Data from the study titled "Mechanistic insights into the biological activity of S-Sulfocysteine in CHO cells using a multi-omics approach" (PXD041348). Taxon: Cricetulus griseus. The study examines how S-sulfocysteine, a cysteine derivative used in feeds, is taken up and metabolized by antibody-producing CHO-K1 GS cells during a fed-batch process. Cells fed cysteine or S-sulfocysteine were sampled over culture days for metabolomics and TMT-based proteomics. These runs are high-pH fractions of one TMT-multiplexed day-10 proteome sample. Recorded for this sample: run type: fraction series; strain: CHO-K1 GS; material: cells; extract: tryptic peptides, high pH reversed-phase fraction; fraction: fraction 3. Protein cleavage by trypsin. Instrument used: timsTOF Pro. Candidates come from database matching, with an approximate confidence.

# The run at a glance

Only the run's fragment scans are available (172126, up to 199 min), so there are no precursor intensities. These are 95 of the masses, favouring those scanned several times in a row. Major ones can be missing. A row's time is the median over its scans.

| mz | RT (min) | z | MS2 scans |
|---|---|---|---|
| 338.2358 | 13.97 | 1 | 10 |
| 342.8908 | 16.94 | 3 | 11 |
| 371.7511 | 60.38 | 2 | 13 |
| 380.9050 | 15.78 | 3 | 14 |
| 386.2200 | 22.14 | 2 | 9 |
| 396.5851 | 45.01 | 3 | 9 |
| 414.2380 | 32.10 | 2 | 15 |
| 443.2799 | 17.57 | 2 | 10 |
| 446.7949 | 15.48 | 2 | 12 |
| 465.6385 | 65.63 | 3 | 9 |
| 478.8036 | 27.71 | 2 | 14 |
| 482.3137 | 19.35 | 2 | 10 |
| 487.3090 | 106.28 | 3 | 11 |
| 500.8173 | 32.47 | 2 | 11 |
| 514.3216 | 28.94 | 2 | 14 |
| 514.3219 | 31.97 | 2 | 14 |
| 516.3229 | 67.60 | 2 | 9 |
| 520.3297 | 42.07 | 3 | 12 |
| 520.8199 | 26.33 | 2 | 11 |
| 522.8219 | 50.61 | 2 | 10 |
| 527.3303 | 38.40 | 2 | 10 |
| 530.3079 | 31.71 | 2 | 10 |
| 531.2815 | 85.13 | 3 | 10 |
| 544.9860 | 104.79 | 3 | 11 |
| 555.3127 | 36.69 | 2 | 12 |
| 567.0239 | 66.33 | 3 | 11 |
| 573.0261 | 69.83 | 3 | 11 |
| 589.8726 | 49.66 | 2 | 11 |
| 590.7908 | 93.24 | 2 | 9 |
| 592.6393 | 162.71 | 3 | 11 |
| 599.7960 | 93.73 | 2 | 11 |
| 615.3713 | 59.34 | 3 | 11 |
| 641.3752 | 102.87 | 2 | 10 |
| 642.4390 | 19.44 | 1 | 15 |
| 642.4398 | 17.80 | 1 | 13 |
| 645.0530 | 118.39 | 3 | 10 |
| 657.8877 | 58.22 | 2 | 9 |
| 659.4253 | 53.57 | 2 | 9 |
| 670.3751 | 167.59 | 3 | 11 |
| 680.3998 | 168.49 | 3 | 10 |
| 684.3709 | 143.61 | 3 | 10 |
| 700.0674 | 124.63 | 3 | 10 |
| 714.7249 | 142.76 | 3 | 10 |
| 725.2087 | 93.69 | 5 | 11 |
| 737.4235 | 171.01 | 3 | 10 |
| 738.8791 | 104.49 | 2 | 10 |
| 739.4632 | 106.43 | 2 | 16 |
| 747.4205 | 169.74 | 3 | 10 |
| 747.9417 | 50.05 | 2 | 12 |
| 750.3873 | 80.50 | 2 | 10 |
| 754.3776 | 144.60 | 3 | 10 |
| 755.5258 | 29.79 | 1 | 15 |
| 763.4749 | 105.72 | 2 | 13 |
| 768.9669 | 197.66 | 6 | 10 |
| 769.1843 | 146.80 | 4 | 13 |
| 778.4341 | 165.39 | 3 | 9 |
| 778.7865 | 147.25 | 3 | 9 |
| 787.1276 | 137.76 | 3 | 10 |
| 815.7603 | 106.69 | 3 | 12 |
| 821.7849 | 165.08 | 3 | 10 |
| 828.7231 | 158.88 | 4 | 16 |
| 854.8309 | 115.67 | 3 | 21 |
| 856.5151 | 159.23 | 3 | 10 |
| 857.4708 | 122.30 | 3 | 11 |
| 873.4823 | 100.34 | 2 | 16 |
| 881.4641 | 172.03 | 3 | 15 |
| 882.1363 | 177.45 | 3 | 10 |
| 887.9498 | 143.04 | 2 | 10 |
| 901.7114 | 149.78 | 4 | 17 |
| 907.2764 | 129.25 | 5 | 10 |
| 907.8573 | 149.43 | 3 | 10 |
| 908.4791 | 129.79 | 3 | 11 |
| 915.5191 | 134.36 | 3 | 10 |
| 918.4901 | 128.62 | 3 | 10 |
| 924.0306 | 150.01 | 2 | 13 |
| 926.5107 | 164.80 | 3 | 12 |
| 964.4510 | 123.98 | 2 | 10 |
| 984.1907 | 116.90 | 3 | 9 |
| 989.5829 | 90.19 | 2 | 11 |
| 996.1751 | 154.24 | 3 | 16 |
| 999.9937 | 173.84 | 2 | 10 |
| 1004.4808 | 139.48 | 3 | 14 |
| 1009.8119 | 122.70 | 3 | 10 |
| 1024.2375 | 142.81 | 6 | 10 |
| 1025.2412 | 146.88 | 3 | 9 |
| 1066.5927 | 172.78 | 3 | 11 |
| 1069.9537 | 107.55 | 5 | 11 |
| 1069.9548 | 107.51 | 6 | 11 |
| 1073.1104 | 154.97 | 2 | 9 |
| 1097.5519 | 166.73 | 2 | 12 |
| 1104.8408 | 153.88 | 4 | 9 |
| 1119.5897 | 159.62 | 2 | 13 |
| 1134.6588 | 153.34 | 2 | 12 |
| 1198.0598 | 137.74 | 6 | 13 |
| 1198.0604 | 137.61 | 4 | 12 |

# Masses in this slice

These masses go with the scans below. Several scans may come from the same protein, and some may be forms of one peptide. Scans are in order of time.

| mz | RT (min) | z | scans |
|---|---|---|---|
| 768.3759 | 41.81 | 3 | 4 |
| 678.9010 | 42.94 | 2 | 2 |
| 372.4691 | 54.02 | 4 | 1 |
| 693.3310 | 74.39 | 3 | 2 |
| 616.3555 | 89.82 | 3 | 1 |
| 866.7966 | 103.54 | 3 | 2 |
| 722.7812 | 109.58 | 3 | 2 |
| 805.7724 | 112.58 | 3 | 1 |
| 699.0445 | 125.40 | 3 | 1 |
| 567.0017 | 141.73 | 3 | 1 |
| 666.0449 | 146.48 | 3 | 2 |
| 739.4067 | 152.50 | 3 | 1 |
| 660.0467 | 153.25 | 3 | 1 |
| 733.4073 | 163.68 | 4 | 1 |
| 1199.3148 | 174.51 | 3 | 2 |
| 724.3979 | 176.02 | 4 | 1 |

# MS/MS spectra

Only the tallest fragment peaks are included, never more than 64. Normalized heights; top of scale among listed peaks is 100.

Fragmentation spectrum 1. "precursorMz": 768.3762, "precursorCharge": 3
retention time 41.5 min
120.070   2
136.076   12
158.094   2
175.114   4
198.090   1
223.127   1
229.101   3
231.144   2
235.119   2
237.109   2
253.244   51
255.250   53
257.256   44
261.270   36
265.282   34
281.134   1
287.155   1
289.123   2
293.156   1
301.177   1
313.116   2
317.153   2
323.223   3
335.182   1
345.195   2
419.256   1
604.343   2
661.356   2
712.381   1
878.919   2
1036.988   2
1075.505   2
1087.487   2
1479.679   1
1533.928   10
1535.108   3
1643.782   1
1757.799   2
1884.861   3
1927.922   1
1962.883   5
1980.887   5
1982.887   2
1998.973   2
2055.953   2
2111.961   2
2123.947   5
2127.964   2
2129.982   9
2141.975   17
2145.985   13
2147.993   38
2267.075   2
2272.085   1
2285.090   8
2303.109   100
Candidate sequences: no peptide assigned

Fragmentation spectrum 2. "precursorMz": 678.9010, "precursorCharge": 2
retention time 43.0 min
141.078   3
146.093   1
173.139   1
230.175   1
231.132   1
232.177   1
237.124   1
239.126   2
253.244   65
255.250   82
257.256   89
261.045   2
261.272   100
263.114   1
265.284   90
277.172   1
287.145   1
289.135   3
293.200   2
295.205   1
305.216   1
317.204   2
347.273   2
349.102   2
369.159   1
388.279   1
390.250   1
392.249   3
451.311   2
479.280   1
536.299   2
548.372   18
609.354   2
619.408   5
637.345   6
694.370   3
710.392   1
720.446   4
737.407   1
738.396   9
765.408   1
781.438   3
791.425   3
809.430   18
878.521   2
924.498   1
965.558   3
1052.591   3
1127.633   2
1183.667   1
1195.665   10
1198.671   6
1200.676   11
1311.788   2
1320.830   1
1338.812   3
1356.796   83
Candidate sequences:
* (tmtpro)-SSGTTAPK(tmtpro) - 90%
Source protein: NADH dehydrogenase [ubiquinone] flavoprotein 1, mitochondrial (Ndufv1, G3I3Y5)
Fragment matches:
141.078   3 unknown
146.093   1 unknown
173.139   1 unknown
230.175   1 unknown
231.132   1 unknown
232.177   1 unknown
237.124   1 unknown
239.126   2 unknown
253.244   65 unknown
255.250   82 unknown
257.256   89 unknown
261.045   2 unknown
261.272   100 unknown
263.114   1 unknown
265.284   90 unknown
277.172   1 unknown
287.145   1 unknown
289.135   3 unknown
293.200   2 unknown
295.205   1 unknown
305.216   1 intact tag
317.204   2 unknown
347.273   2 unknown
349.102   2 unknown
369.159   1 unknown
388.279   1 unknown
390.250   1 unknown
392.249   3 b1
451.311   2 y1
479.280   1 b2
536.299   2 b3
548.372   18 y2
609.354   2 a4
619.408   5 y3
637.345   6 b4
694.370   3 unknown
710.392   1 unknown
720.446   4 y4
737.407   1 unknown
738.396   9 b5
765.408   1 unknown
781.438   3 a6
791.425   3 b6-H2O
809.430   18 b6
878.521   2 y6
924.498   1 unknown
965.558   3 y7
1052.591   3 unknown
1127.633   2 unknown
1183.667   1 unknown
1195.665   10 unknown
1198.671   6 unknown
1200.676   11 unknown
1311.788   2 unknown
1320.830   1 unknown
1338.812   3 unknown
1356.796   83 precursor

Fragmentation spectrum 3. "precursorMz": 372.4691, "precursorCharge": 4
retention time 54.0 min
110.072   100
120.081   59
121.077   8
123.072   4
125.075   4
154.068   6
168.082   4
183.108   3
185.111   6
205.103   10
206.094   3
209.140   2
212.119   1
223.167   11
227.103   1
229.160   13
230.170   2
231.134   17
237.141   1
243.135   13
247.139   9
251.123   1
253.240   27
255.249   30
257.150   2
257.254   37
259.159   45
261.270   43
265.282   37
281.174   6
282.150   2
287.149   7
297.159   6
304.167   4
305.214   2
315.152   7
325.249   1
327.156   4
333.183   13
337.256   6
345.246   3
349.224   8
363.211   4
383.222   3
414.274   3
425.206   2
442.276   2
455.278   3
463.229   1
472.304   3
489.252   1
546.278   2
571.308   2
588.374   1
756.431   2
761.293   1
Candidate sequences:
* (tmtpro)-HFRPVLEER - 75%
Source protein: NADH dehydrogenase [ubiquinone] flavoprotein 1, mitochondrial (Ndufv1, G3I3Y5), if the peptide is right
Fragment matches:
110.072   100 imm H
120.081   59 imm F
121.077   8 unknown
123.072   4 unknown
125.075   4 unknown
154.068   6 unknown
168.082   4 unknown
183.108   3 unknown
185.111   6 unknown
205.103   10 unknown
206.094   3 unknown
209.140   2 unknown
212.119   1 unknown
223.167   11 unknown
227.103   1 unknown
229.160   13 unknown
230.170   2 unknown
231.134   17 unknown
237.141   1 unknown
243.135   13 unknown
247.139   9 unknown
251.123   1 unknown
253.240   27 unknown
255.249   30 unknown
257.150   2 unknown
257.254   37 unknown
259.159   45 unknown
261.270   43 unknown
265.282   37 unknown
281.174   6 unknown
282.150   2 unknown
287.149   7 unknown
297.159   6 unknown
304.167   4 y2
305.214   2 intact tag
315.152   7 unknown
325.249   1 unknown
327.156   4 unknown
333.183   13 unknown
337.256   6 unknown
345.246   3 unknown
349.224   8 unknown
363.211   4 unknown
383.222   3 unknown
414.274   3 a1
425.206   2 unknown
442.276   2 b1
455.278   3 unknown
463.229   1 unknown
472.304   3 unknown
489.252   1 unknown
546.278   2 y4
571.308   2 unknown
588.374   1 unknown
756.431   2 unknown
761.293   1 unknown

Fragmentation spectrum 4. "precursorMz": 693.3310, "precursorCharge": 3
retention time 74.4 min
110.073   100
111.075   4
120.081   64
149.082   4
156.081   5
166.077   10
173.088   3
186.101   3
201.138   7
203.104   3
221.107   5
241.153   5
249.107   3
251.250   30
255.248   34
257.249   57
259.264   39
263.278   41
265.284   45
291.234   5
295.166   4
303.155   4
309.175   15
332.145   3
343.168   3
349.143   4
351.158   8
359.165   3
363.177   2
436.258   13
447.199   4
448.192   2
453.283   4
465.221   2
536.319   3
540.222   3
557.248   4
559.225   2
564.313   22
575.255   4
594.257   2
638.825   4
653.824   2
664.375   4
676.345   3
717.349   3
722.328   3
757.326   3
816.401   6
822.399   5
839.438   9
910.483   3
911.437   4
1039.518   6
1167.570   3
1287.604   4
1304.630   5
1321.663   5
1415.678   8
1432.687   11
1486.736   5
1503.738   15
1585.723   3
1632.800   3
Candidate sequences:
* (tmtpro)-MQQFAEQHQAQHSGF - 99%
Source protein: NADH dehydrogenase [ubiquinone] flavoprotein 1, mitochondrial (Ndufv1, G3I3Y5)
Fragment matches:
110.073   100 imm H
111.075   4 imm H isotope
120.081   64 imm F
149.082   4 unknown
156.081   5 unknown
166.077   10 unknown
173.088   3 unknown
186.101   3 unknown
201.138   7 unknown
203.104   3 unknown
221.107   5 unknown
241.153   5 unknown
249.107   3 unknown
251.250   30 unknown
255.248   34 unknown
257.249   57 unknown
259.264   39 unknown
263.278   41 unknown
265.284   45 unknown
291.234   5 unknown
295.166   4 unknown
303.155   4 unknown
309.175   15 unknown
332.145   3 unknown
343.168   3 unknown
349.143   4 unknown
351.158   8 unknown
359.165   3 unknown
363.177   2 unknown
436.258   13 b1
447.199   4 y4
448.192   2 unknown
453.283   4 unknown
465.221   2 int(QHQA)
536.319   3 a2
540.222   3 unknown
557.248   4 y5-H2O
559.225   2 unknown
564.313   22 b2
575.255   4 y5
594.257   2 unknown
638.825   4 unknown
653.824   2 unknown
664.375   4 a3
676.345   3 unknown
717.349   3 unknown
722.328   3 unknown
757.326   3 y7-NH3
816.401   6 b11++
822.399   5 b4-NH3
839.438   9 b4
910.483   3 b5
911.437   4 unknown
1039.518   6 b6
1167.570   3 b7
1287.604   4 b8-NH3
1304.630   5 b8
1321.663   5 unknown
1415.678   8 b9-NH3
1432.687   11 b9
1486.736   5 b10-NH3
1503.738   15 b10
1585.723   3 unknown
1632.800   3 unknown

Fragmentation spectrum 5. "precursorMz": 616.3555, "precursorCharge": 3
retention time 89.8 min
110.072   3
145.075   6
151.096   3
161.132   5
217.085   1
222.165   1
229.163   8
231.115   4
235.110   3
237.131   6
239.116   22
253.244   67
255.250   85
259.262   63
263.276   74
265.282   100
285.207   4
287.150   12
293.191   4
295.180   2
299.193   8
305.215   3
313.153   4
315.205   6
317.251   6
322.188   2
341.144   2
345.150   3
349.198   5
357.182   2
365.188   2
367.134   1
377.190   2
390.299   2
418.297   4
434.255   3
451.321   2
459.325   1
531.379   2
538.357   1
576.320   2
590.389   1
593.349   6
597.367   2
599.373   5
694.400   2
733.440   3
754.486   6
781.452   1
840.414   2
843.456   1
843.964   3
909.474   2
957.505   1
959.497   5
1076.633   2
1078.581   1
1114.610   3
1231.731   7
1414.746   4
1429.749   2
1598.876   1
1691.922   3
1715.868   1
Candidate sequences: no peptide assigned

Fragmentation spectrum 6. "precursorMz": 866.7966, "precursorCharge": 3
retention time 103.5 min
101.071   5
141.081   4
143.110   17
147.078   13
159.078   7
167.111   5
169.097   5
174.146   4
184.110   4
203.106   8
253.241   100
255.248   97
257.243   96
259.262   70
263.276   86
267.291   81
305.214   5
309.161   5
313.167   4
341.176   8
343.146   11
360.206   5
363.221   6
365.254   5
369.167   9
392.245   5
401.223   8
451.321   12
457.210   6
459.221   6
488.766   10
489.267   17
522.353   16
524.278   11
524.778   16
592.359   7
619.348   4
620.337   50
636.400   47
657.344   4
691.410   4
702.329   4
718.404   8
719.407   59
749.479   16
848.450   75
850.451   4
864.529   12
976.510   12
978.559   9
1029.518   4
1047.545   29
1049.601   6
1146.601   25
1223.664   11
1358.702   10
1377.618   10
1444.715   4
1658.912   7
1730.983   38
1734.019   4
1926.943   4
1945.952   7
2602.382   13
Candidate sequences:
* (tmtpro)-SPMVEQAVQTSSADNLNAK(tmtpro) - 99%
Source protein: Protein LSM14 homolog B isoform X2 (Lsm14b, A0A9J7G450)
Fragment matches:
101.071   5 imm Q
141.081   4 unknown
143.110   17 unknown
147.078   13 unknown
159.078   7 unknown
167.111   5 unknown
169.097   5 unknown
174.146   4 unknown
184.110   4 unknown
203.106   8 unknown
253.241   100 unknown
255.248   97 unknown
257.243   96 unknown
259.262   70 unknown
263.276   86 unknown
267.291   81 unknown
305.214   5 intact tag
309.161   5 unknown
313.167   4 unknown
341.176   8 unknown
343.146   11 unknown
360.206   5 unknown
363.221   6 unknown
365.254   5 unknown
369.167   9 unknown
392.245   5 b1
401.223   8 unknown
451.321   12 y1
457.210   6 int(PMVE)
459.221   6 unknown
488.766   10 unknown
489.267   17 unknown
522.353   16 y2
524.278   11 unknown
524.778   16 unknown
592.359   7 unknown
619.348   4 unknown
620.337   50 b3
636.400   47 y3
657.344   4 unknown
691.410   4 a4
702.329   4 unknown
718.404   8 unknown
719.407   59 b4
749.479   16 y4
848.450   75 b5
850.451   4 unknown
864.529   12 unknown
976.510   12 b6
978.559   9 y6
1029.518   4 b7-H2O
1047.545   29 b7
1049.601   6 y7
1146.601   25 b8
1223.664   11 y9
1358.702   10 b10-NH3
1377.618   10 unknown
1444.715   4 b11-H2O
1658.912   7 unknown
1730.983   38 unknown
1734.019   4 unknown
1926.943   4 unknown
1945.952   7 b16-NH3
2602.382   13 unknown

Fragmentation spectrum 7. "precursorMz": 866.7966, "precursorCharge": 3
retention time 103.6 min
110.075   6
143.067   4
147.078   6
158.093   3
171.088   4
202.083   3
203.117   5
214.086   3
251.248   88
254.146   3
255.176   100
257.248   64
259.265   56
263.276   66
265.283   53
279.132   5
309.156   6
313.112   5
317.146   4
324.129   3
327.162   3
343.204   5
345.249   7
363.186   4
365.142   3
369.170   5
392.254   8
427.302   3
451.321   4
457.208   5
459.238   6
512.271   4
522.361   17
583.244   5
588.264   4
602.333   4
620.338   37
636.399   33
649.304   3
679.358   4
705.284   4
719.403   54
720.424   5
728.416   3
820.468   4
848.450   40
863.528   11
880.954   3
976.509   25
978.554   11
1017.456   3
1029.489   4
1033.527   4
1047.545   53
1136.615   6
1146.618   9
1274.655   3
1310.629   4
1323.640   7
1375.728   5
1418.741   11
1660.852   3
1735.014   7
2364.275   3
Same precursor as scan 6 and at about the same time. Recurring here: that scan's b5, b6, b7, b8, y1, y2, y3 and y6.
Candidate sequences:
* (tmtpro)-SPMVEQAVQTSSADNLNAK(tmtpro) - 99%
Source protein: Protein LSM14 homolog B isoform X2 (Lsm14b, A0A9J7G450)
Fragment matches:
110.075   6 unknown
143.067   4 unknown
147.078   6 unknown
158.093   3 unknown
171.088   4 unknown
202.083   3 unknown
203.117   5 unknown
214.086   3 unknown
251.248   88 unknown
254.146   3 unknown
255.176   100 unknown
257.248   64 unknown
259.265   56 unknown
263.276   66 unknown
265.283   53 unknown
279.132   5 unknown
309.156   6 unknown
313.112   5 unknown
317.146   4 int(QTS)
324.129   3 unknown
327.162   3 unknown
343.204   5 unknown
345.249   7 unknown
363.186   4 unknown
365.142   3 unknown
369.170   5 unknown
392.254   8 b1
427.302   3 unknown
451.321   4 y1
457.208   5 int(PMVE)
459.238   6 unknown
512.271   4 unknown
522.361   17 y2
583.244   5 unknown
588.264   4 unknown
602.333   4 b3-H2O
620.338   37 b3
636.399   33 y3
649.304   3 unknown
679.358   4 unknown
705.284   4 unknown
719.403   54 b4
720.424   5 unknown
728.416   3 unknown
820.468   4 unknown
848.450   40 b5
863.528   11 y5
880.954   3 unknown
976.509   25 b6
978.554   11 y6
1017.456   3 unknown
1029.489   4 unknown
1033.527   4 unknown
1047.545   53 b7
1136.615   6 y8
1146.618   9 b8
1274.655   3 b9
1310.629   4 unknown
1323.640   7 unknown
1375.728   5 b10
1418.741   11 unknown
1660.852   3 unknown
1735.014   7 unknown
2364.275   3 unknown

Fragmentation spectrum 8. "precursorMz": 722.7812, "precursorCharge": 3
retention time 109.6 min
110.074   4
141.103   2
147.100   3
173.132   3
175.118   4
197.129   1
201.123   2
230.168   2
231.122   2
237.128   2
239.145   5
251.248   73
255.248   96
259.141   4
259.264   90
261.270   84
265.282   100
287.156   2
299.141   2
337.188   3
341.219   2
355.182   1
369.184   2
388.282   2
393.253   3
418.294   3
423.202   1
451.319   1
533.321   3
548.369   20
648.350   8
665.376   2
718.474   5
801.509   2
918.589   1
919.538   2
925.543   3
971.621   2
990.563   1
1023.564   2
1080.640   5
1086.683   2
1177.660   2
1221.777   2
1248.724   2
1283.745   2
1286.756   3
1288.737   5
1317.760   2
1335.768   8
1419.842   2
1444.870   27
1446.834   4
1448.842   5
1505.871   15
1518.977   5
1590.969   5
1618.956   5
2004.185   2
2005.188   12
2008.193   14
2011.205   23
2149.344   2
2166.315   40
Candidate sequences:
* (tmtpro)-LDDK(tmtpro)PASLGLPK(tmtpro) - 90%
Source protein: Protein SET (Set, A0A3L7HDL6)
Fragment matches:
110.074   4 unknown
141.103   2 unknown
147.100   3 unknown
173.132   3 unknown
175.118   4 unknown
197.129   1 unknown
201.123   2 unknown
230.168   2 unknown
231.122   2 unknown
237.128   2 unknown
239.145   5 unknown
251.248   73 unknown
255.248   96 unknown
259.141   4 unknown
259.264   90 unknown
261.270   84 unknown
265.282   100 unknown
287.156   2 unknown
299.141   2 unknown
337.188   3 unknown
341.219   2 unknown
355.182   1 unknown
369.184   2 unknown
388.282   2 unknown
393.253   3 unknown
418.294   3 b1
423.202   1 unknown
451.319   1 y1
533.321   3 b2
548.369   20 y2
648.350   8 b3
665.376   2 unknown
718.474   5 y4
801.509   2 unknown
918.589   1 y6
919.538   2 unknown
925.543   3 unknown
971.621   2 y7-H2O
990.563   1 unknown
1023.564   2 unknown
1080.640   5 b4
1086.683   2 y8
1177.660   2 unknown
1221.777   2 unknown
1248.724   2 b6
1283.745   2 unknown
1286.756   3 unknown
1288.737   5 unknown
1317.760   2 b7-H2O
1335.768   8 b7
1419.842   2 unknown
1444.870   27 unknown
1446.834   4 unknown
1448.842   5 b8
1505.871   15 b9
1518.977   5 y9
1590.969   5 a10
1618.956   5 b10
2004.185   2 unknown
2005.188   12 unknown
2008.193   14 unknown
2011.205   23 unknown
2149.344   2 unknown
2166.315   40 precursor

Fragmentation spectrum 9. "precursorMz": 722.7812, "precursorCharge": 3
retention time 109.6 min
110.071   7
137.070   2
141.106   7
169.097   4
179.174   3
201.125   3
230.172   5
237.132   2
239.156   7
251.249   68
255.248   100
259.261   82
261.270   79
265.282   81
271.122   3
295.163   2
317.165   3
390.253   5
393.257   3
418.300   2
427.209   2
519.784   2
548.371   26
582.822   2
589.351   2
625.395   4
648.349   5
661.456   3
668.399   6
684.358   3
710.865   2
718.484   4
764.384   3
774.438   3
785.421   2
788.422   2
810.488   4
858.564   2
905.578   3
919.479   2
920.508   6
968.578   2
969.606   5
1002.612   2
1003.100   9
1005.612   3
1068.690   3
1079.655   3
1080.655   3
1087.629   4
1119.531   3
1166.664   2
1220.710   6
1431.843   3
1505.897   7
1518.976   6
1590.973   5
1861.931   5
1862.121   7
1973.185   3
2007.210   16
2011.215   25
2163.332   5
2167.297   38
The same precursor as scan 8 and at about the same time. The peaks in common include scan 8's b1, b3, b4, b9, y2, y4 and y9.
Candidate sequences:
* (tmtpro)-LDDK(tmtpro)PASLGLPK(tmtpro) - 90%
Source protein: Protein SET (Set, A0A3L7HDL6)
Fragment matches:
110.071   7 unknown
137.070   2 unknown
141.106   7 unknown
169.097   4 unknown
179.174   3 unknown
201.125   3 unknown
230.172   5 unknown
237.132   2 unknown
239.156   7 unknown
251.249   68 unknown
255.248   100 unknown
259.261   82 unknown
261.270   79 unknown
265.282   81 unknown
271.122   3 unknown
295.163   2 unknown
317.165   3 unknown
390.253   5 unknown
393.257   3 unknown
418.300   2 b1
427.209   2 unknown
519.784   2 unknown
548.371   26 y2
582.822   2 unknown
589.351   2 b5++
625.395   4 unknown
648.349   5 b3
661.456   3 y3
668.399   6 b7++
684.358   3 unknown
710.865   2 unknown
718.484   4 y4
764.384   3 unknown
774.438   3 unknown
785.421   2 unknown
788.422   2 unknown
810.488   4 unknown
858.564   2 unknown
905.578   3 unknown
919.479   2 unknown
920.508   6 unknown
968.578   2 unknown
969.606   5 unknown
1002.612   2 unknown
1003.100   9 unknown
1005.612   3 unknown
1068.690   3 y8-H2O
1079.655   3 unknown
1080.655   3 b4
1087.629   4 unknown
1119.531   3 unknown
1166.664   2 unknown
1220.710   6 unknown
1431.843   3 b8-NH3
1505.897   7 b9
1518.976   6 y9
1590.973   5 unknown
1861.931   5 unknown
1862.121   7 unknown
1973.185   3 unknown
2007.210   16 unknown
2011.215   25 unknown
2163.332   5 unknown
2167.297   38 unknown

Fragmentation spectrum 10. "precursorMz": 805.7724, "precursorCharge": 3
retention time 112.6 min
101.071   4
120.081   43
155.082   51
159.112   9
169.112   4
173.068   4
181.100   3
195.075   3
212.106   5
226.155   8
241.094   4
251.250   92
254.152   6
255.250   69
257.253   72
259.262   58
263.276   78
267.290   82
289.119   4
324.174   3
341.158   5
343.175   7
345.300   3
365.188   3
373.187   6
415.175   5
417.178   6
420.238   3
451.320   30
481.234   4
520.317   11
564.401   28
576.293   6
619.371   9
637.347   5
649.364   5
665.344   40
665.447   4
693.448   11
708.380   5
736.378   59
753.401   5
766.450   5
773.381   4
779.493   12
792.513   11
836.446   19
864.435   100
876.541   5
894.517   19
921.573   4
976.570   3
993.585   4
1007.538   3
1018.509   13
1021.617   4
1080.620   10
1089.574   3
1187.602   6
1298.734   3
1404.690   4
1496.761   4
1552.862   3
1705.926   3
Candidate sequences:
* (tmtpro)-DSSAAQPGVAFSVDNTIK(tmtpro) - 99%
Source protein: Leucine-rich repeat protein SHOC-2 (Shoc2, G3I6S5)
Fragment matches:
101.071   4 imm Q
120.081   43 imm F
155.082   51 unknown
159.112   9 unknown
169.112   4 unknown
173.068   4 unknown
181.100   3 unknown
195.075   3 unknown
212.106   5 unknown
226.155   8 unknown
241.094   4 unknown
251.250   92 unknown
254.152   6 unknown
255.250   69 unknown
257.253   72 unknown
259.262   58 unknown
263.276   78 unknown
267.290   82 unknown
289.119   4 unknown
324.174   3 unknown
341.158   5 unknown
343.175   7 unknown
345.300   3 unknown
365.188   3 unknown
373.187   6 unknown
415.175   5 unknown
417.178   6 unknown
420.238   3 b1
451.320   30 y1
481.234   4 unknown
520.317   11 unknown
564.401   28 y2
576.293   6 b3-H2O
619.371   9 unknown
637.347   5 a4
649.364   5 unknown
665.344   40 b4
665.447   4 y3
693.448   11 unknown
708.380   5 a5
736.378   59 b5
753.401   5 unknown
766.450   5 unknown
773.381   4 unknown
779.493   12 y4
792.513   11 unknown
836.446   19 a6
864.435   100 b6
876.541   5 unknown
894.517   19 y5
921.573   4 unknown
976.570   3 y6-NH3
993.585   4 y6
1007.538   3 unknown
1018.509   13 b8
1021.617   4 unknown
1080.620   10 y7
1089.574   3 unknown
1187.602   6 unknown
1298.734   3 y9
1404.690   4 b12-H2O
1496.761   4 unknown
1552.862   3 unknown
1705.926   3 unknown

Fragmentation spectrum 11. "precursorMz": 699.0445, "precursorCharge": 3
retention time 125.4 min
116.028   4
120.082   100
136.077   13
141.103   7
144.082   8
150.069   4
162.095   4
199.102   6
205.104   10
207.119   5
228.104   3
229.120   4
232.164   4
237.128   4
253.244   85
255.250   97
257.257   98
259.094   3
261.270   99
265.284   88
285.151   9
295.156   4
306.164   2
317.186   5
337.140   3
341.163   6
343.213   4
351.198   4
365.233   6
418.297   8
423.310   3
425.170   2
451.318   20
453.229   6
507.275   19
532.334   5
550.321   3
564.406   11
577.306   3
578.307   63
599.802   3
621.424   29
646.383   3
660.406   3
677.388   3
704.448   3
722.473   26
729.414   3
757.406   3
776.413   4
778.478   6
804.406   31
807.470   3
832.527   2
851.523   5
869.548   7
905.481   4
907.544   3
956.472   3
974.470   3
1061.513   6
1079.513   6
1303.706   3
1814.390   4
Candidate sequences:
* (tmtpro)-SDAPETSSFFTGLK(tmtpro) - 99%
Source protein: SH3 domain-binding protein 4 (H671_2g5759, A0A061IEW3)
Fragment matches:
116.028   4 unknown
120.082   100 imm F
136.077   13 unknown
141.103   7 unknown
144.082   8 unknown
150.069   4 unknown
162.095   4 unknown
199.102   6 unknown
205.104   10 unknown
207.119   5 unknown
228.104   3 unknown
229.120   4 unknown
232.164   4 unknown
237.128   4 unknown
253.244   85 unknown
255.250   97 unknown
257.257   98 unknown
259.094   3 unknown
261.270   99 unknown
265.284   88 unknown
285.151   9 unknown
295.156   4 unknown
306.164   2 unknown
317.186   5 unknown
337.140   3 unknown
341.163   6 unknown
343.213   4 unknown
351.198   4 unknown
365.233   6 unknown
418.297   8 unknown
423.310   3 unknown
425.170   2 unknown
451.318   20 y1
453.229   6 unknown
507.275   19 b2
532.334   5 unknown
550.321   3 a3
564.406   11 y2
577.306   3 unknown
578.307   63 b3
599.802   3 unknown
621.424   29 y3
646.383   3 unknown
660.406   3 unknown
677.388   3 unknown
704.448   3 unknown
722.473   26 y4
729.414   3 unknown
757.406   3 unknown
776.413   4 a5
778.478   6 unknown
804.406   31 b5
807.470   3 unknown
832.527   2 unknown
851.523   5 y5-H2O
869.548   7 y5
905.481   4 unknown
907.544   3 unknown
956.472   3 unknown
974.470   3 b7-H2O
1061.513   6 b8-H2O
1079.513   6 b8
1303.706   3 unknown
1814.390   4 unknown

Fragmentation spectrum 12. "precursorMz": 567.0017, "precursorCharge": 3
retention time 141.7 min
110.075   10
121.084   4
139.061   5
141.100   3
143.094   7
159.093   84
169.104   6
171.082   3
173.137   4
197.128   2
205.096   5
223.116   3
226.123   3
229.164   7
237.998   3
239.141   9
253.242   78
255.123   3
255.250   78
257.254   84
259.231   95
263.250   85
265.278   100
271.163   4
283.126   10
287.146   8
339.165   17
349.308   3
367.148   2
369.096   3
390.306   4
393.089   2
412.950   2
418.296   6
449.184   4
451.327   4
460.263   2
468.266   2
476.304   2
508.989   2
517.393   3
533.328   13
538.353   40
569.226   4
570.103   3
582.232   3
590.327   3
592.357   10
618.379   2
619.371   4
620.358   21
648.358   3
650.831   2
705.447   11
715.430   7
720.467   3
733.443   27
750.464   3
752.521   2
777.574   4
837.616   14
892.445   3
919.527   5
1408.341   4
Candidate sequences:
* (tmtpro)-IDSLWEISK(tmtpro) - 99%
Source protein: NADH dehydrogenase [ubiquinone] flavoprotein 1, mitochondrial (Ndufv1, G3I3Y5)
Fragment matches:
110.075   10 unknown
121.084   4 unknown
139.061   5 unknown
141.100   3 unknown
143.094   7 unknown
159.093   84 imm W
169.104   6 unknown
171.082   3 unknown
173.137   4 unknown
197.128   2 unknown
205.096   5 unknown
223.116   3 unknown
226.123   3 unknown
229.164   7 unknown
237.998   3 unknown
239.141   9 unknown
253.242   78 unknown
255.123   3 unknown
255.250   78 unknown
257.254   84 unknown
259.231   95 unknown
263.250   85 unknown
265.278   100 unknown
271.163   4 unknown
283.126   10 unknown
287.146   8 unknown
339.165   17 unknown
349.308   3 unknown
367.148   2 unknown
369.096   3 unknown
390.306   4 a1
393.089   2 unknown
412.950   2 unknown
418.296   6 b1
449.184   4 unknown
451.327   4 y1
460.263   2 unknown
468.266   2 unknown
476.304   2 unknown
508.989   2 unknown
517.393   3 unknown
533.328   13 b2
538.353   40 y2
569.226   4 unknown
570.103   3 unknown
582.232   3 unknown
590.327   3 unknown
592.357   10 a3
618.379   2 unknown
619.371   4 unknown
620.358   21 b3
648.358   3 unknown
650.831   2 unknown
705.447   11 a4
715.430   7 b4-H2O
720.467   3 unknown
733.443   27 b4
750.464   3 unknown
752.521   2 unknown
777.574   4 unknown
837.616   14 unknown
892.445   3 unknown
919.527   5 b5
1408.341   4 unknown

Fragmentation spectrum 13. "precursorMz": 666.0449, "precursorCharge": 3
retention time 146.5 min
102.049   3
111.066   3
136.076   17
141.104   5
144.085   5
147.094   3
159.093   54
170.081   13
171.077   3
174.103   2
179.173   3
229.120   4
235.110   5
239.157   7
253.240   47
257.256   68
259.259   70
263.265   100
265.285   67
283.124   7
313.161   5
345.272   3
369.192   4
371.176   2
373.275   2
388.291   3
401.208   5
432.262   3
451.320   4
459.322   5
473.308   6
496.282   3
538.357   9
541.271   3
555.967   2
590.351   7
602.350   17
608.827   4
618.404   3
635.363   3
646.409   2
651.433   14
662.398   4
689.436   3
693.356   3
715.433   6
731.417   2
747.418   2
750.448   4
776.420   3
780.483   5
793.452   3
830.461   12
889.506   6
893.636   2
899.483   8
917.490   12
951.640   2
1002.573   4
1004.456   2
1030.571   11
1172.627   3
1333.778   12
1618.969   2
Compared with scan 12, the neutral mass is about 297.13 Da heavier. Shared peaks include scan 12's y1 and y2. Moved by the same mass: that scan's b1 to 715.433 (b4 here), b2 to 830.461 (b5 here), b3 to 917.490 (b6 here), b4 to 1030.571 (b7 here).
Candidate sequences:
* (tmtpro)-PAEIDSLWEISK(tmtpro) - 99%
Source protein: NADH dehydrogenase [ubiquinone] flavoprotein 1, mitochondrial (Ndufv1, G3I3Y5)
Fragment matches:
102.049   3 unknown
111.066   3 unknown
136.076   17 unknown
141.104   5 unknown
144.085   5 unknown
147.094   3 unknown
159.093   54 imm W
170.081   13 unknown
171.077   3 unknown
174.103   2 unknown
179.173   3 unknown
229.120   4 unknown
235.110   5 unknown
239.157   7 unknown
253.240   47 unknown
257.256   68 unknown
259.259   70 unknown
263.265   100 unknown
265.285   67 unknown
283.124   7 unknown
313.161   5 unknown
345.272   3 unknown
369.192   4 unknown
371.176   2 unknown
373.275   2 unknown
388.291   3 unknown
401.208   5 unknown
432.262   3 unknown
451.320   4 y1
459.322   5 unknown
473.308   6 b2
496.282   3 unknown
538.357   9 y2
541.271   3 unknown
555.967   2 unknown
590.351   7 unknown
602.350   17 b3
608.827   4 unknown
618.404   3 unknown
635.363   3 unknown
646.409   2 unknown
651.433   14 y3
662.398   4 unknown
689.436   3 unknown
693.356   3 unknown
715.433   6 b4
731.417   2 unknown
747.418   2 unknown
750.448   4 unknown
776.420   3 unknown
780.483   5 y4
793.452   3 unknown
830.461   12 b5
889.506   6 unknown
893.636   2 unknown
899.483   8 b6-H2O
917.490   12 b6
951.640   2 unknown
1002.573   4 unknown
1004.456   2 unknown
1030.571   11 b7
1172.627   3 unknown
1333.778   12 unknown
1618.969   2 unknown

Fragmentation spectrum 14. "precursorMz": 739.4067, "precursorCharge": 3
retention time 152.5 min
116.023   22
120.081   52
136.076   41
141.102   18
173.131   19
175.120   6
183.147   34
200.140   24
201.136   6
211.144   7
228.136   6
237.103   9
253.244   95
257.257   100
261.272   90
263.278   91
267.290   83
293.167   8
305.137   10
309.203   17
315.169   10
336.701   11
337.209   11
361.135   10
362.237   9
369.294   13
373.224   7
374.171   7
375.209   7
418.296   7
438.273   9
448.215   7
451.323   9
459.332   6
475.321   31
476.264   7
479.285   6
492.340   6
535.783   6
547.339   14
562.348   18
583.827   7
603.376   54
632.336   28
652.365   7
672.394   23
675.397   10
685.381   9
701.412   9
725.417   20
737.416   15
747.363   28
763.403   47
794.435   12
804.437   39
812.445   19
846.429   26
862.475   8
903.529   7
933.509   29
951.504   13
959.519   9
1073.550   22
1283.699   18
Candidate sequences:
* (tmtpro)-GLQC(cam)VAPLNLVDLAGSER - 99%
Source protein: Kinesin-like protein KIFC1 (Q60443)
Fragment matches:
116.023   22 unknown
120.081   52 unknown
136.076   41 unknown
141.102   18 unknown
173.131   19 unknown
175.120   6 y1
183.147   34 unknown
200.140   24 unknown
201.136   6 unknown
211.144   7 unknown
228.136   6 unknown
237.103   9 unknown
253.244   95 unknown
257.257   100 unknown
261.272   90 unknown
263.278   91 unknown
267.290   83 unknown
293.167   8 unknown
305.137   10 unknown
309.203   17 unknown
315.169   10 unknown
336.701   11 unknown
337.209   11 unknown
361.135   10 unknown
362.237   9 b1
369.294   13 unknown
373.224   7 unknown
374.171   7 y3-NH3
375.209   7 unknown
418.296   7 unknown
438.273   9 int(PLNL)
448.215   7 y4
451.323   9 unknown
459.332   6 unknown
475.321   31 b2
476.264   7 unknown
479.285   6 unknown
492.340   6 unknown
535.783   6 unknown
547.339   14 unknown
562.348   18 unknown
583.827   7 unknown
603.376   54 b3
632.336   28 y6
652.365   7 int(PLNLVD)
672.394   23 unknown
675.397   10 unknown
685.381   9 unknown
701.412   9 unknown
725.417   20 unknown
737.416   15 unknown
747.363   28 y7
763.403   47 b4
794.435   12 unknown
804.437   39 unknown
812.445   19 unknown
846.429   26 y8
862.475   8 b5
903.529   7 unknown
933.509   29 b6
951.504   13 unknown
959.519   9 y9
1073.550   22 y10
1283.699   18 y12

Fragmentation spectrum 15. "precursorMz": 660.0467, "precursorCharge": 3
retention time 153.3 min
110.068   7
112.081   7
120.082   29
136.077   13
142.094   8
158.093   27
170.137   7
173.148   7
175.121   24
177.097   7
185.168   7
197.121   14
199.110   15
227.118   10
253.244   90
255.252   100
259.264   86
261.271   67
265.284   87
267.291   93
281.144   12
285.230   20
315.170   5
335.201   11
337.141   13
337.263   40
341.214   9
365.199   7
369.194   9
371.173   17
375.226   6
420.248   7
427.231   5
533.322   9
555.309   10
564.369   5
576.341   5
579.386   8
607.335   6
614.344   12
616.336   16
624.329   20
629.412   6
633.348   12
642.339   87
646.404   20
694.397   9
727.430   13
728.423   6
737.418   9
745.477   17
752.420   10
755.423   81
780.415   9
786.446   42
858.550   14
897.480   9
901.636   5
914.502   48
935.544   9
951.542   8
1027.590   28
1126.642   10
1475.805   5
Candidate sequences:
* (tmtpro)-YSSIPVIQGIVNEVR - 99%
Source protein: Conserved oligomeric Golgi complex subunit 8 (Cog8, A0A9J7GSR7)
Fragment matches:
110.068   7 unknown
112.081   7 unknown
120.082   29 unknown
136.077   13 imm Y
142.094   8 unknown
158.093   27 y1-NH3
170.137   7 unknown
173.148   7 unknown
175.121   24 y1
177.097   7 unknown
185.168   7 unknown
197.121   14 unknown
199.110   15 unknown
227.118   10 unknown
253.244   90 unknown
255.252   100 unknown
259.264   86 unknown
261.271   67 unknown
265.284   87 unknown
267.291   93 unknown
281.144   12 unknown
285.230   20 unknown
315.170   5 unknown
335.201   11 unknown
337.141   13 unknown
337.263   40 unknown
341.214   9 unknown
365.199   7 unknown
369.194   9 unknown
371.173   17 unknown
375.226   6 unknown
420.248   7 unknown
427.231   5 unknown
533.322   9 unknown
555.309   10 b2
564.369   5 unknown
576.341   5 unknown
579.386   8 unknown
607.335   6 unknown
614.344   12 a3
616.336   16 y5
624.329   20 b3-H2O
629.412   6 unknown
633.348   12 unknown
642.339   87 b3
646.404   20 unknown
694.397   9 unknown
727.430   13 a4
728.423   6 unknown
737.418   9 b4-H2O
745.477   17 unknown
752.420   10 unknown
755.423   81 b4
780.415   9 unknown
786.446   42 y7
858.550   14 unknown
897.480   9 y8-NH3
901.636   5 unknown
914.502   48 y8
935.544   9 unknown
951.542   8 b6
1027.590   28 y9
1126.642   10 y10
1475.805   5 unknown

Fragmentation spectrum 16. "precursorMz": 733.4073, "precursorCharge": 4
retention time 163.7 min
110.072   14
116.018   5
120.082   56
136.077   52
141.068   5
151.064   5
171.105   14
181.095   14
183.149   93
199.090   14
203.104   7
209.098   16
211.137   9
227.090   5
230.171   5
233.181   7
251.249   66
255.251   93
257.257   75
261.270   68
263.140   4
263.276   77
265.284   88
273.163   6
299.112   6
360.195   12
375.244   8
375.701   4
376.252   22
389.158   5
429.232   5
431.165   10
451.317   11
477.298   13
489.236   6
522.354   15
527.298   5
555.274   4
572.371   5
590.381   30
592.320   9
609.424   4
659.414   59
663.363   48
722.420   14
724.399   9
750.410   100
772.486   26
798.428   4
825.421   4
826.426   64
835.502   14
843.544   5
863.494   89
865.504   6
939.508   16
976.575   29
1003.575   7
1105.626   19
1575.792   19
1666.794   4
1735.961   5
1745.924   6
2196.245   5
Candidate sequences:
* (tmtpro)-ETQSINSSLSTLGLVIM(ox)ALSNK(tmtpro) - 60%
Source protein: Kinesin-like protein KIFC1 (Q60443), if the peptide is right
Fragment matches:
110.072   14 unknown
116.018   5 unknown
120.082   56 unknown
136.077   52 unknown
141.068   5 unknown
151.064   5 unknown
171.105   14 unknown
181.095   14 unknown
183.149   93 unknown
199.090   14 unknown
203.104   7 unknown
209.098   16 unknown
211.137   9 unknown
227.090   5 unknown
230.171   5 unknown
233.181   7 unknown
251.249   66 unknown
255.251   93 unknown
257.257   75 unknown
261.270   68 unknown
263.140   4 unknown
263.276   77 unknown
265.284   88 unknown
273.163   6 unknown
299.112   6 unknown
360.195   12 unknown
375.244   8 unknown
375.701   4 unknown
376.252   22 unknown
389.158   5 unknown
429.232   5 unknown
431.165   10 unknown
451.317   11 y1
477.298   13 unknown
489.236   6 unknown
522.354   15 unknown
527.298   5 unknown
555.274   4 unknown
572.371   5 unknown
590.381   30 unknown
592.320   9 unknown
609.424   4 unknown
659.414   59 unknown
663.363   48 b3
722.420   14 unknown
724.399   9 unknown
750.410   100 b4
772.486   26 unknown
798.428   4 unknown
825.421   4 unknown
826.426   64 unknown
835.502   14 unknown
843.544   5 unknown
863.494   89 b5
865.504   6 unknown
939.508   16 unknown
976.575   29 unknown
1003.575   7 unknown
1105.626   19 unknown
1575.792   19 unknown
1666.794   4 unknown
1735.961   5 b14
1745.924   6 unknown
2196.245   5 unknown

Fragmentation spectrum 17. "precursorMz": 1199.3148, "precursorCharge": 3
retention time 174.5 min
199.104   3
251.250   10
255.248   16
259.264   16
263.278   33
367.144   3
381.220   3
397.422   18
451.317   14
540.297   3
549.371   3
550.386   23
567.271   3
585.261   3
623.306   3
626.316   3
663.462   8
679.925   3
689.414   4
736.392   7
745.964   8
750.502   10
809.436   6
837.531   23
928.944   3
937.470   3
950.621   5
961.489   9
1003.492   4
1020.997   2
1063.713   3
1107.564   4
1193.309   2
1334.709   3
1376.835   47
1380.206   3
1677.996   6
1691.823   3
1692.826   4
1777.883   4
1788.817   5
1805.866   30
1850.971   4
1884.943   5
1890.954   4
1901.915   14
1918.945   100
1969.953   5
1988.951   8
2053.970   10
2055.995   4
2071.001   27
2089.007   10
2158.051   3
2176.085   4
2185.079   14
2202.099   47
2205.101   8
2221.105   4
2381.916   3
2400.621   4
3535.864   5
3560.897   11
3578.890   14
Candidate sequences:
* (tmtpro)-C(cam)SALEELNLENNNISTLPESLLSSLVK(tmtpro) - 99%
Source protein: Leucine-rich repeat protein SHOC-2 (Shoc2, G3I6S5)
Fragment matches:
199.104   3 unknown
251.250   10 unknown
255.248   16 unknown
259.264   16 unknown
263.278   33 unknown
367.144   3 unknown
381.220   3 unknown
397.422   18 unknown
451.317   14 y1
540.297   3 int(PESLL)
549.371   3 unknown
550.386   23 y2
567.271   3 unknown
585.261   3 unknown
623.306   3 b3
626.316   3 unknown
663.462   8 y3
679.925   3 y10-H2O++
689.414   4 unknown
736.392   7 b4
745.964   8 unknown
750.502   10 y4
809.436   6 unknown
837.531   23 y5
928.944   3 unknown
937.470   3 unknown
950.621   5 y6
961.489   9 unknown
1003.492   4 unknown
1020.997   2 unknown
1063.713   3 y7
1107.564   4 b7
1193.309   2 precursor-H2O+++
1334.709   3 b9
1376.835   47 y10
1380.206   3 unknown
1677.996   6 y13
1691.823   3 b12
1692.826   4 b12 isotope
1777.883   4 unknown
1788.817   5 b13-NH3
1805.866   30 b13
1850.971   4 unknown
1884.943   5 unknown
1890.954   4 a14
1901.915   14 b14-NH3
1918.945   100 b14
1969.953   5 unknown
1988.951   8 b15-NH3
2053.970   10 unknown
2055.995   4 unknown
2071.001   27 unknown
2089.007   10 b16-H2O
2158.051   3 unknown
2176.085   4 unknown
2185.079   14 unknown
2202.099   47 b17-H2O
2205.101   8 unknown
2221.105   4 unknown
2381.916   3 unknown
2400.621   4 unknown
3535.864   5 unknown
3560.897   11 unknown
3578.890   14 unknown

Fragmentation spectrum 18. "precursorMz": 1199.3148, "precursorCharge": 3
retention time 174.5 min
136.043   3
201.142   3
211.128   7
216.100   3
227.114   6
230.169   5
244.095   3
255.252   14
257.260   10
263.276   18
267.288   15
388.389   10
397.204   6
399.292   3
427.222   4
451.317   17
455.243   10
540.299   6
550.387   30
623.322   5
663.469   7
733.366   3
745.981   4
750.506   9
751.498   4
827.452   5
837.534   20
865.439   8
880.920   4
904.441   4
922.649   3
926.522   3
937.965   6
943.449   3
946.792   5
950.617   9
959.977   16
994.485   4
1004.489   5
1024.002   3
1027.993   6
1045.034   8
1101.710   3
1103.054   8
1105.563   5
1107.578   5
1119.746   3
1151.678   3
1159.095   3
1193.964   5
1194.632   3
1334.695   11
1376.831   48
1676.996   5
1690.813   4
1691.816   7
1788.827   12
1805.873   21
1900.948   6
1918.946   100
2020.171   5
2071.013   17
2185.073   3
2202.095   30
The same precursor as scan 17 and at about the same time. Shared peaks include scan 17's b14, y1, y2, y3, y4, y5, y6 and y10.
Candidate sequences:
* (tmtpro)-C(cam)SALEELNLENNNISTLPESLLSSLVK(tmtpro) - 99%
Source protein: Leucine-rich repeat protein SHOC-2 (Shoc2, G3I6S5)
Fragment matches:
136.043   3 unknown
201.142   3 unknown
211.128   7 unknown
216.100   3 unknown
227.114   6 unknown
230.169   5 unknown
244.095   3 unknown
255.252   14 unknown
257.260   10 unknown
263.276   18 unknown
267.288   15 unknown
388.389   10 unknown
397.204   6 unknown
399.292   3 unknown
427.222   4 unknown
451.317   17 y1
455.243   10 unknown
540.299   6 int(PESLL)
550.387   30 y2
623.322   5 b3
663.469   7 y3
733.366   3 unknown
745.981   4 unknown
750.506   9 y4
751.498   4 unknown
827.452   5 unknown
837.534   20 y5
865.439   8 b5
880.920   4 unknown
904.441   4 unknown
922.649   3 unknown
926.522   3 unknown
937.965   6 unknown
943.449   3 unknown
946.792   5 unknown
950.617   9 y6
959.977   16 unknown
994.485   4 b6
1004.489   5 unknown
1024.002   3 unknown
1027.993   6 unknown
1045.034   8 unknown
1101.710   3 unknown
1103.054   8 unknown
1105.563   5 unknown
1107.578   5 b7
1119.746   3 unknown
1151.678   3 unknown
1159.095   3 unknown
1193.964   5 unknown
1194.632   3 unknown
1334.695   11 b9
1376.831   48 y10
1676.996   5 unknown
1690.813   4 unknown
1691.816   7 b12
1788.827   12 b13-NH3
1805.873   21 b13
1900.948   6 b14-H2O
1918.946   100 b14
2020.171   5 unknown
2071.013   17 unknown
2185.073   3 unknown
2202.095   30 b17-H2O

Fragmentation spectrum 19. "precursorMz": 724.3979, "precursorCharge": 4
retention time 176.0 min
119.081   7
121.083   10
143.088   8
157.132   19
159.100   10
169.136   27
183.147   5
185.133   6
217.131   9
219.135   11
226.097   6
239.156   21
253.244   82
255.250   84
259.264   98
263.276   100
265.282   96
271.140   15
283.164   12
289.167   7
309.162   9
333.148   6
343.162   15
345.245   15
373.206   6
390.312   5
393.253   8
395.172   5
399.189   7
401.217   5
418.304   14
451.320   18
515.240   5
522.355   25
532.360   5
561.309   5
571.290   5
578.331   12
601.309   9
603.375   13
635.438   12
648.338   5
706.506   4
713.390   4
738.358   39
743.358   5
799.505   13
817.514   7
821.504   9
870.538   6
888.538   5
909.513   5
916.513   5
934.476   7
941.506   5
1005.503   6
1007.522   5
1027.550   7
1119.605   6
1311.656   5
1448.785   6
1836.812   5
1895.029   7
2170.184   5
Candidate sequences:
* (tmtpro)-LC(cam)C(cam)PVALAQDVTQALEDALAK(tmtpro) - 90%
Source protein: Conserved oligomeric Golgi complex subunit 8 (Cog8, A0A9J7GSR7)
Fragment matches:
119.081   7 unknown
121.083   10 unknown
143.088   8 unknown
157.132   19 unknown
159.100   10 unknown
169.136   27 unknown
183.147   5 unknown
185.133   6 unknown
217.131   9 unknown
219.135   11 unknown
226.097   6 unknown
239.156   21 unknown
253.244   82 unknown
255.250   84 unknown
259.264   98 unknown
263.276   100 unknown
265.282   96 unknown
271.140   15 unknown
283.164   12 unknown
289.167   7 unknown
309.162   9 unknown
333.148   6 unknown
343.162   15 unknown
345.245   15 unknown
373.206   6 unknown
390.312   5 unknown
393.253   8 unknown
395.172   5 unknown
399.189   7 unknown
401.217   5 unknown
418.304   14 b1
451.320   18 y1
515.240   5 unknown
522.355   25 y2
532.360   5 unknown
561.309   5 unknown
571.290   5 unknown
578.331   12 b2
601.309   9 unknown
603.375   13 unknown
635.438   12 y3
648.338   5 unknown
706.506   4 unknown
713.390   4 unknown
738.358   39 b3
743.358   5 unknown
799.505   13 unknown
817.514   7 unknown
821.504   9 y5
870.538   6 unknown
888.538   5 unknown
909.513   5 unknown
916.513   5 unknown
934.476   7 b5
941.506   5 unknown
1005.503   6 b6
1007.522   5 unknown
1027.550   7 unknown
1119.605   6 unknown
1311.656   5 unknown
1448.785   6 unknown
1836.812   5 unknown
1895.029   7 unknown
2170.184   5 unknown

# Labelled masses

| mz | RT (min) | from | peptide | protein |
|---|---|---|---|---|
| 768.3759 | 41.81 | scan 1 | no label | - |
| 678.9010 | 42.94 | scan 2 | (tmtpro)-SSGTTAPK(tmtpro) | Ndufv1 |
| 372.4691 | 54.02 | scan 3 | (tmtpro)-HFRPVLEER (uncertain) | Ndufv1, if the peptide is right |
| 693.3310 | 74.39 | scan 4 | (tmtpro)-MQQFAEQHQAQHSGF | Ndufv1 |
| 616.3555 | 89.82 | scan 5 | no label | - |
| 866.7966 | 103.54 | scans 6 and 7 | (tmtpro)-SPMVEQAVQTSSADNLNAK(tmtpro) | Lsm14b |
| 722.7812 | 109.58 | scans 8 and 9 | (tmtpro)-LDDK(tmtpro)PASLGLPK(tmtpro) | Set |
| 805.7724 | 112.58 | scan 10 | (tmtpro)-DSSAAQPGVAFSVDNTIK(tmtpro) | Shoc2 |
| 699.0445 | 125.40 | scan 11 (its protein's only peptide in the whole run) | (tmtpro)-SDAPETSSFFTGLK(tmtpro) | SH3 domain-binding protein 4 (A0A061IEW3) (rests on one peptide) |
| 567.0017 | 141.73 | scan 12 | (tmtpro)-IDSLWEISK(tmtpro) | Ndufv1 |
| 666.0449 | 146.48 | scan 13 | (tmtpro)-PAEIDSLWEISK(tmtpro) | Ndufv1 |
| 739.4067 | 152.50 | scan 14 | (tmtpro)-GLQC(cam)VAPLNLVDLAGSER | Kinesin-like protein KIFC1 (Q60443) |
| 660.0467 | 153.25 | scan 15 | (tmtpro)-YSSIPVIQGIVNEVR | Cog8 |
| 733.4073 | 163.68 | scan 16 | (tmtpro)-ETQSINSSLSTLGLVIM(ox)ALSNK(tmtpro) (uncertain) | Kinesin-like protein KIFC1 (Q60443), if the peptide is right |
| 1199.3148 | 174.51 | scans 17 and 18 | (tmtpro)-C(cam)SALEELNLENNNISTLPESLLSSLVK(tmtpro) | Shoc2 |
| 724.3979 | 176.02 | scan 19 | (tmtpro)-LC(cam)C(cam)PVALAQDVTQALEDALAK(tmtpro) | Cog8 |

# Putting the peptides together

- Scans 2, 4, 12 and 13: 4 peptides of NADH dehydrogenase [ubiquinone] flavoprotein 1, mitochondrial (Ndufv1, G3I3Y5). These scans cover residues 21-28, 406-417 and 450-464 of its 464 residues. Scan 3 may belong here too.
- Scans 10, 17 and 18: 2 peptides of Leucine-rich repeat protein SHOC-2 (Shoc2, G3I6S5). These scans cover residues 56-73 and 306-332 of its 582 residues.
- Scans 15 and 19: 2 peptides of Conserved oligomeric Golgi complex subunit 8 (Cog8, A0A9J7GSR7). These scans cover residues 194-208 and 457-477 of its 644 residues.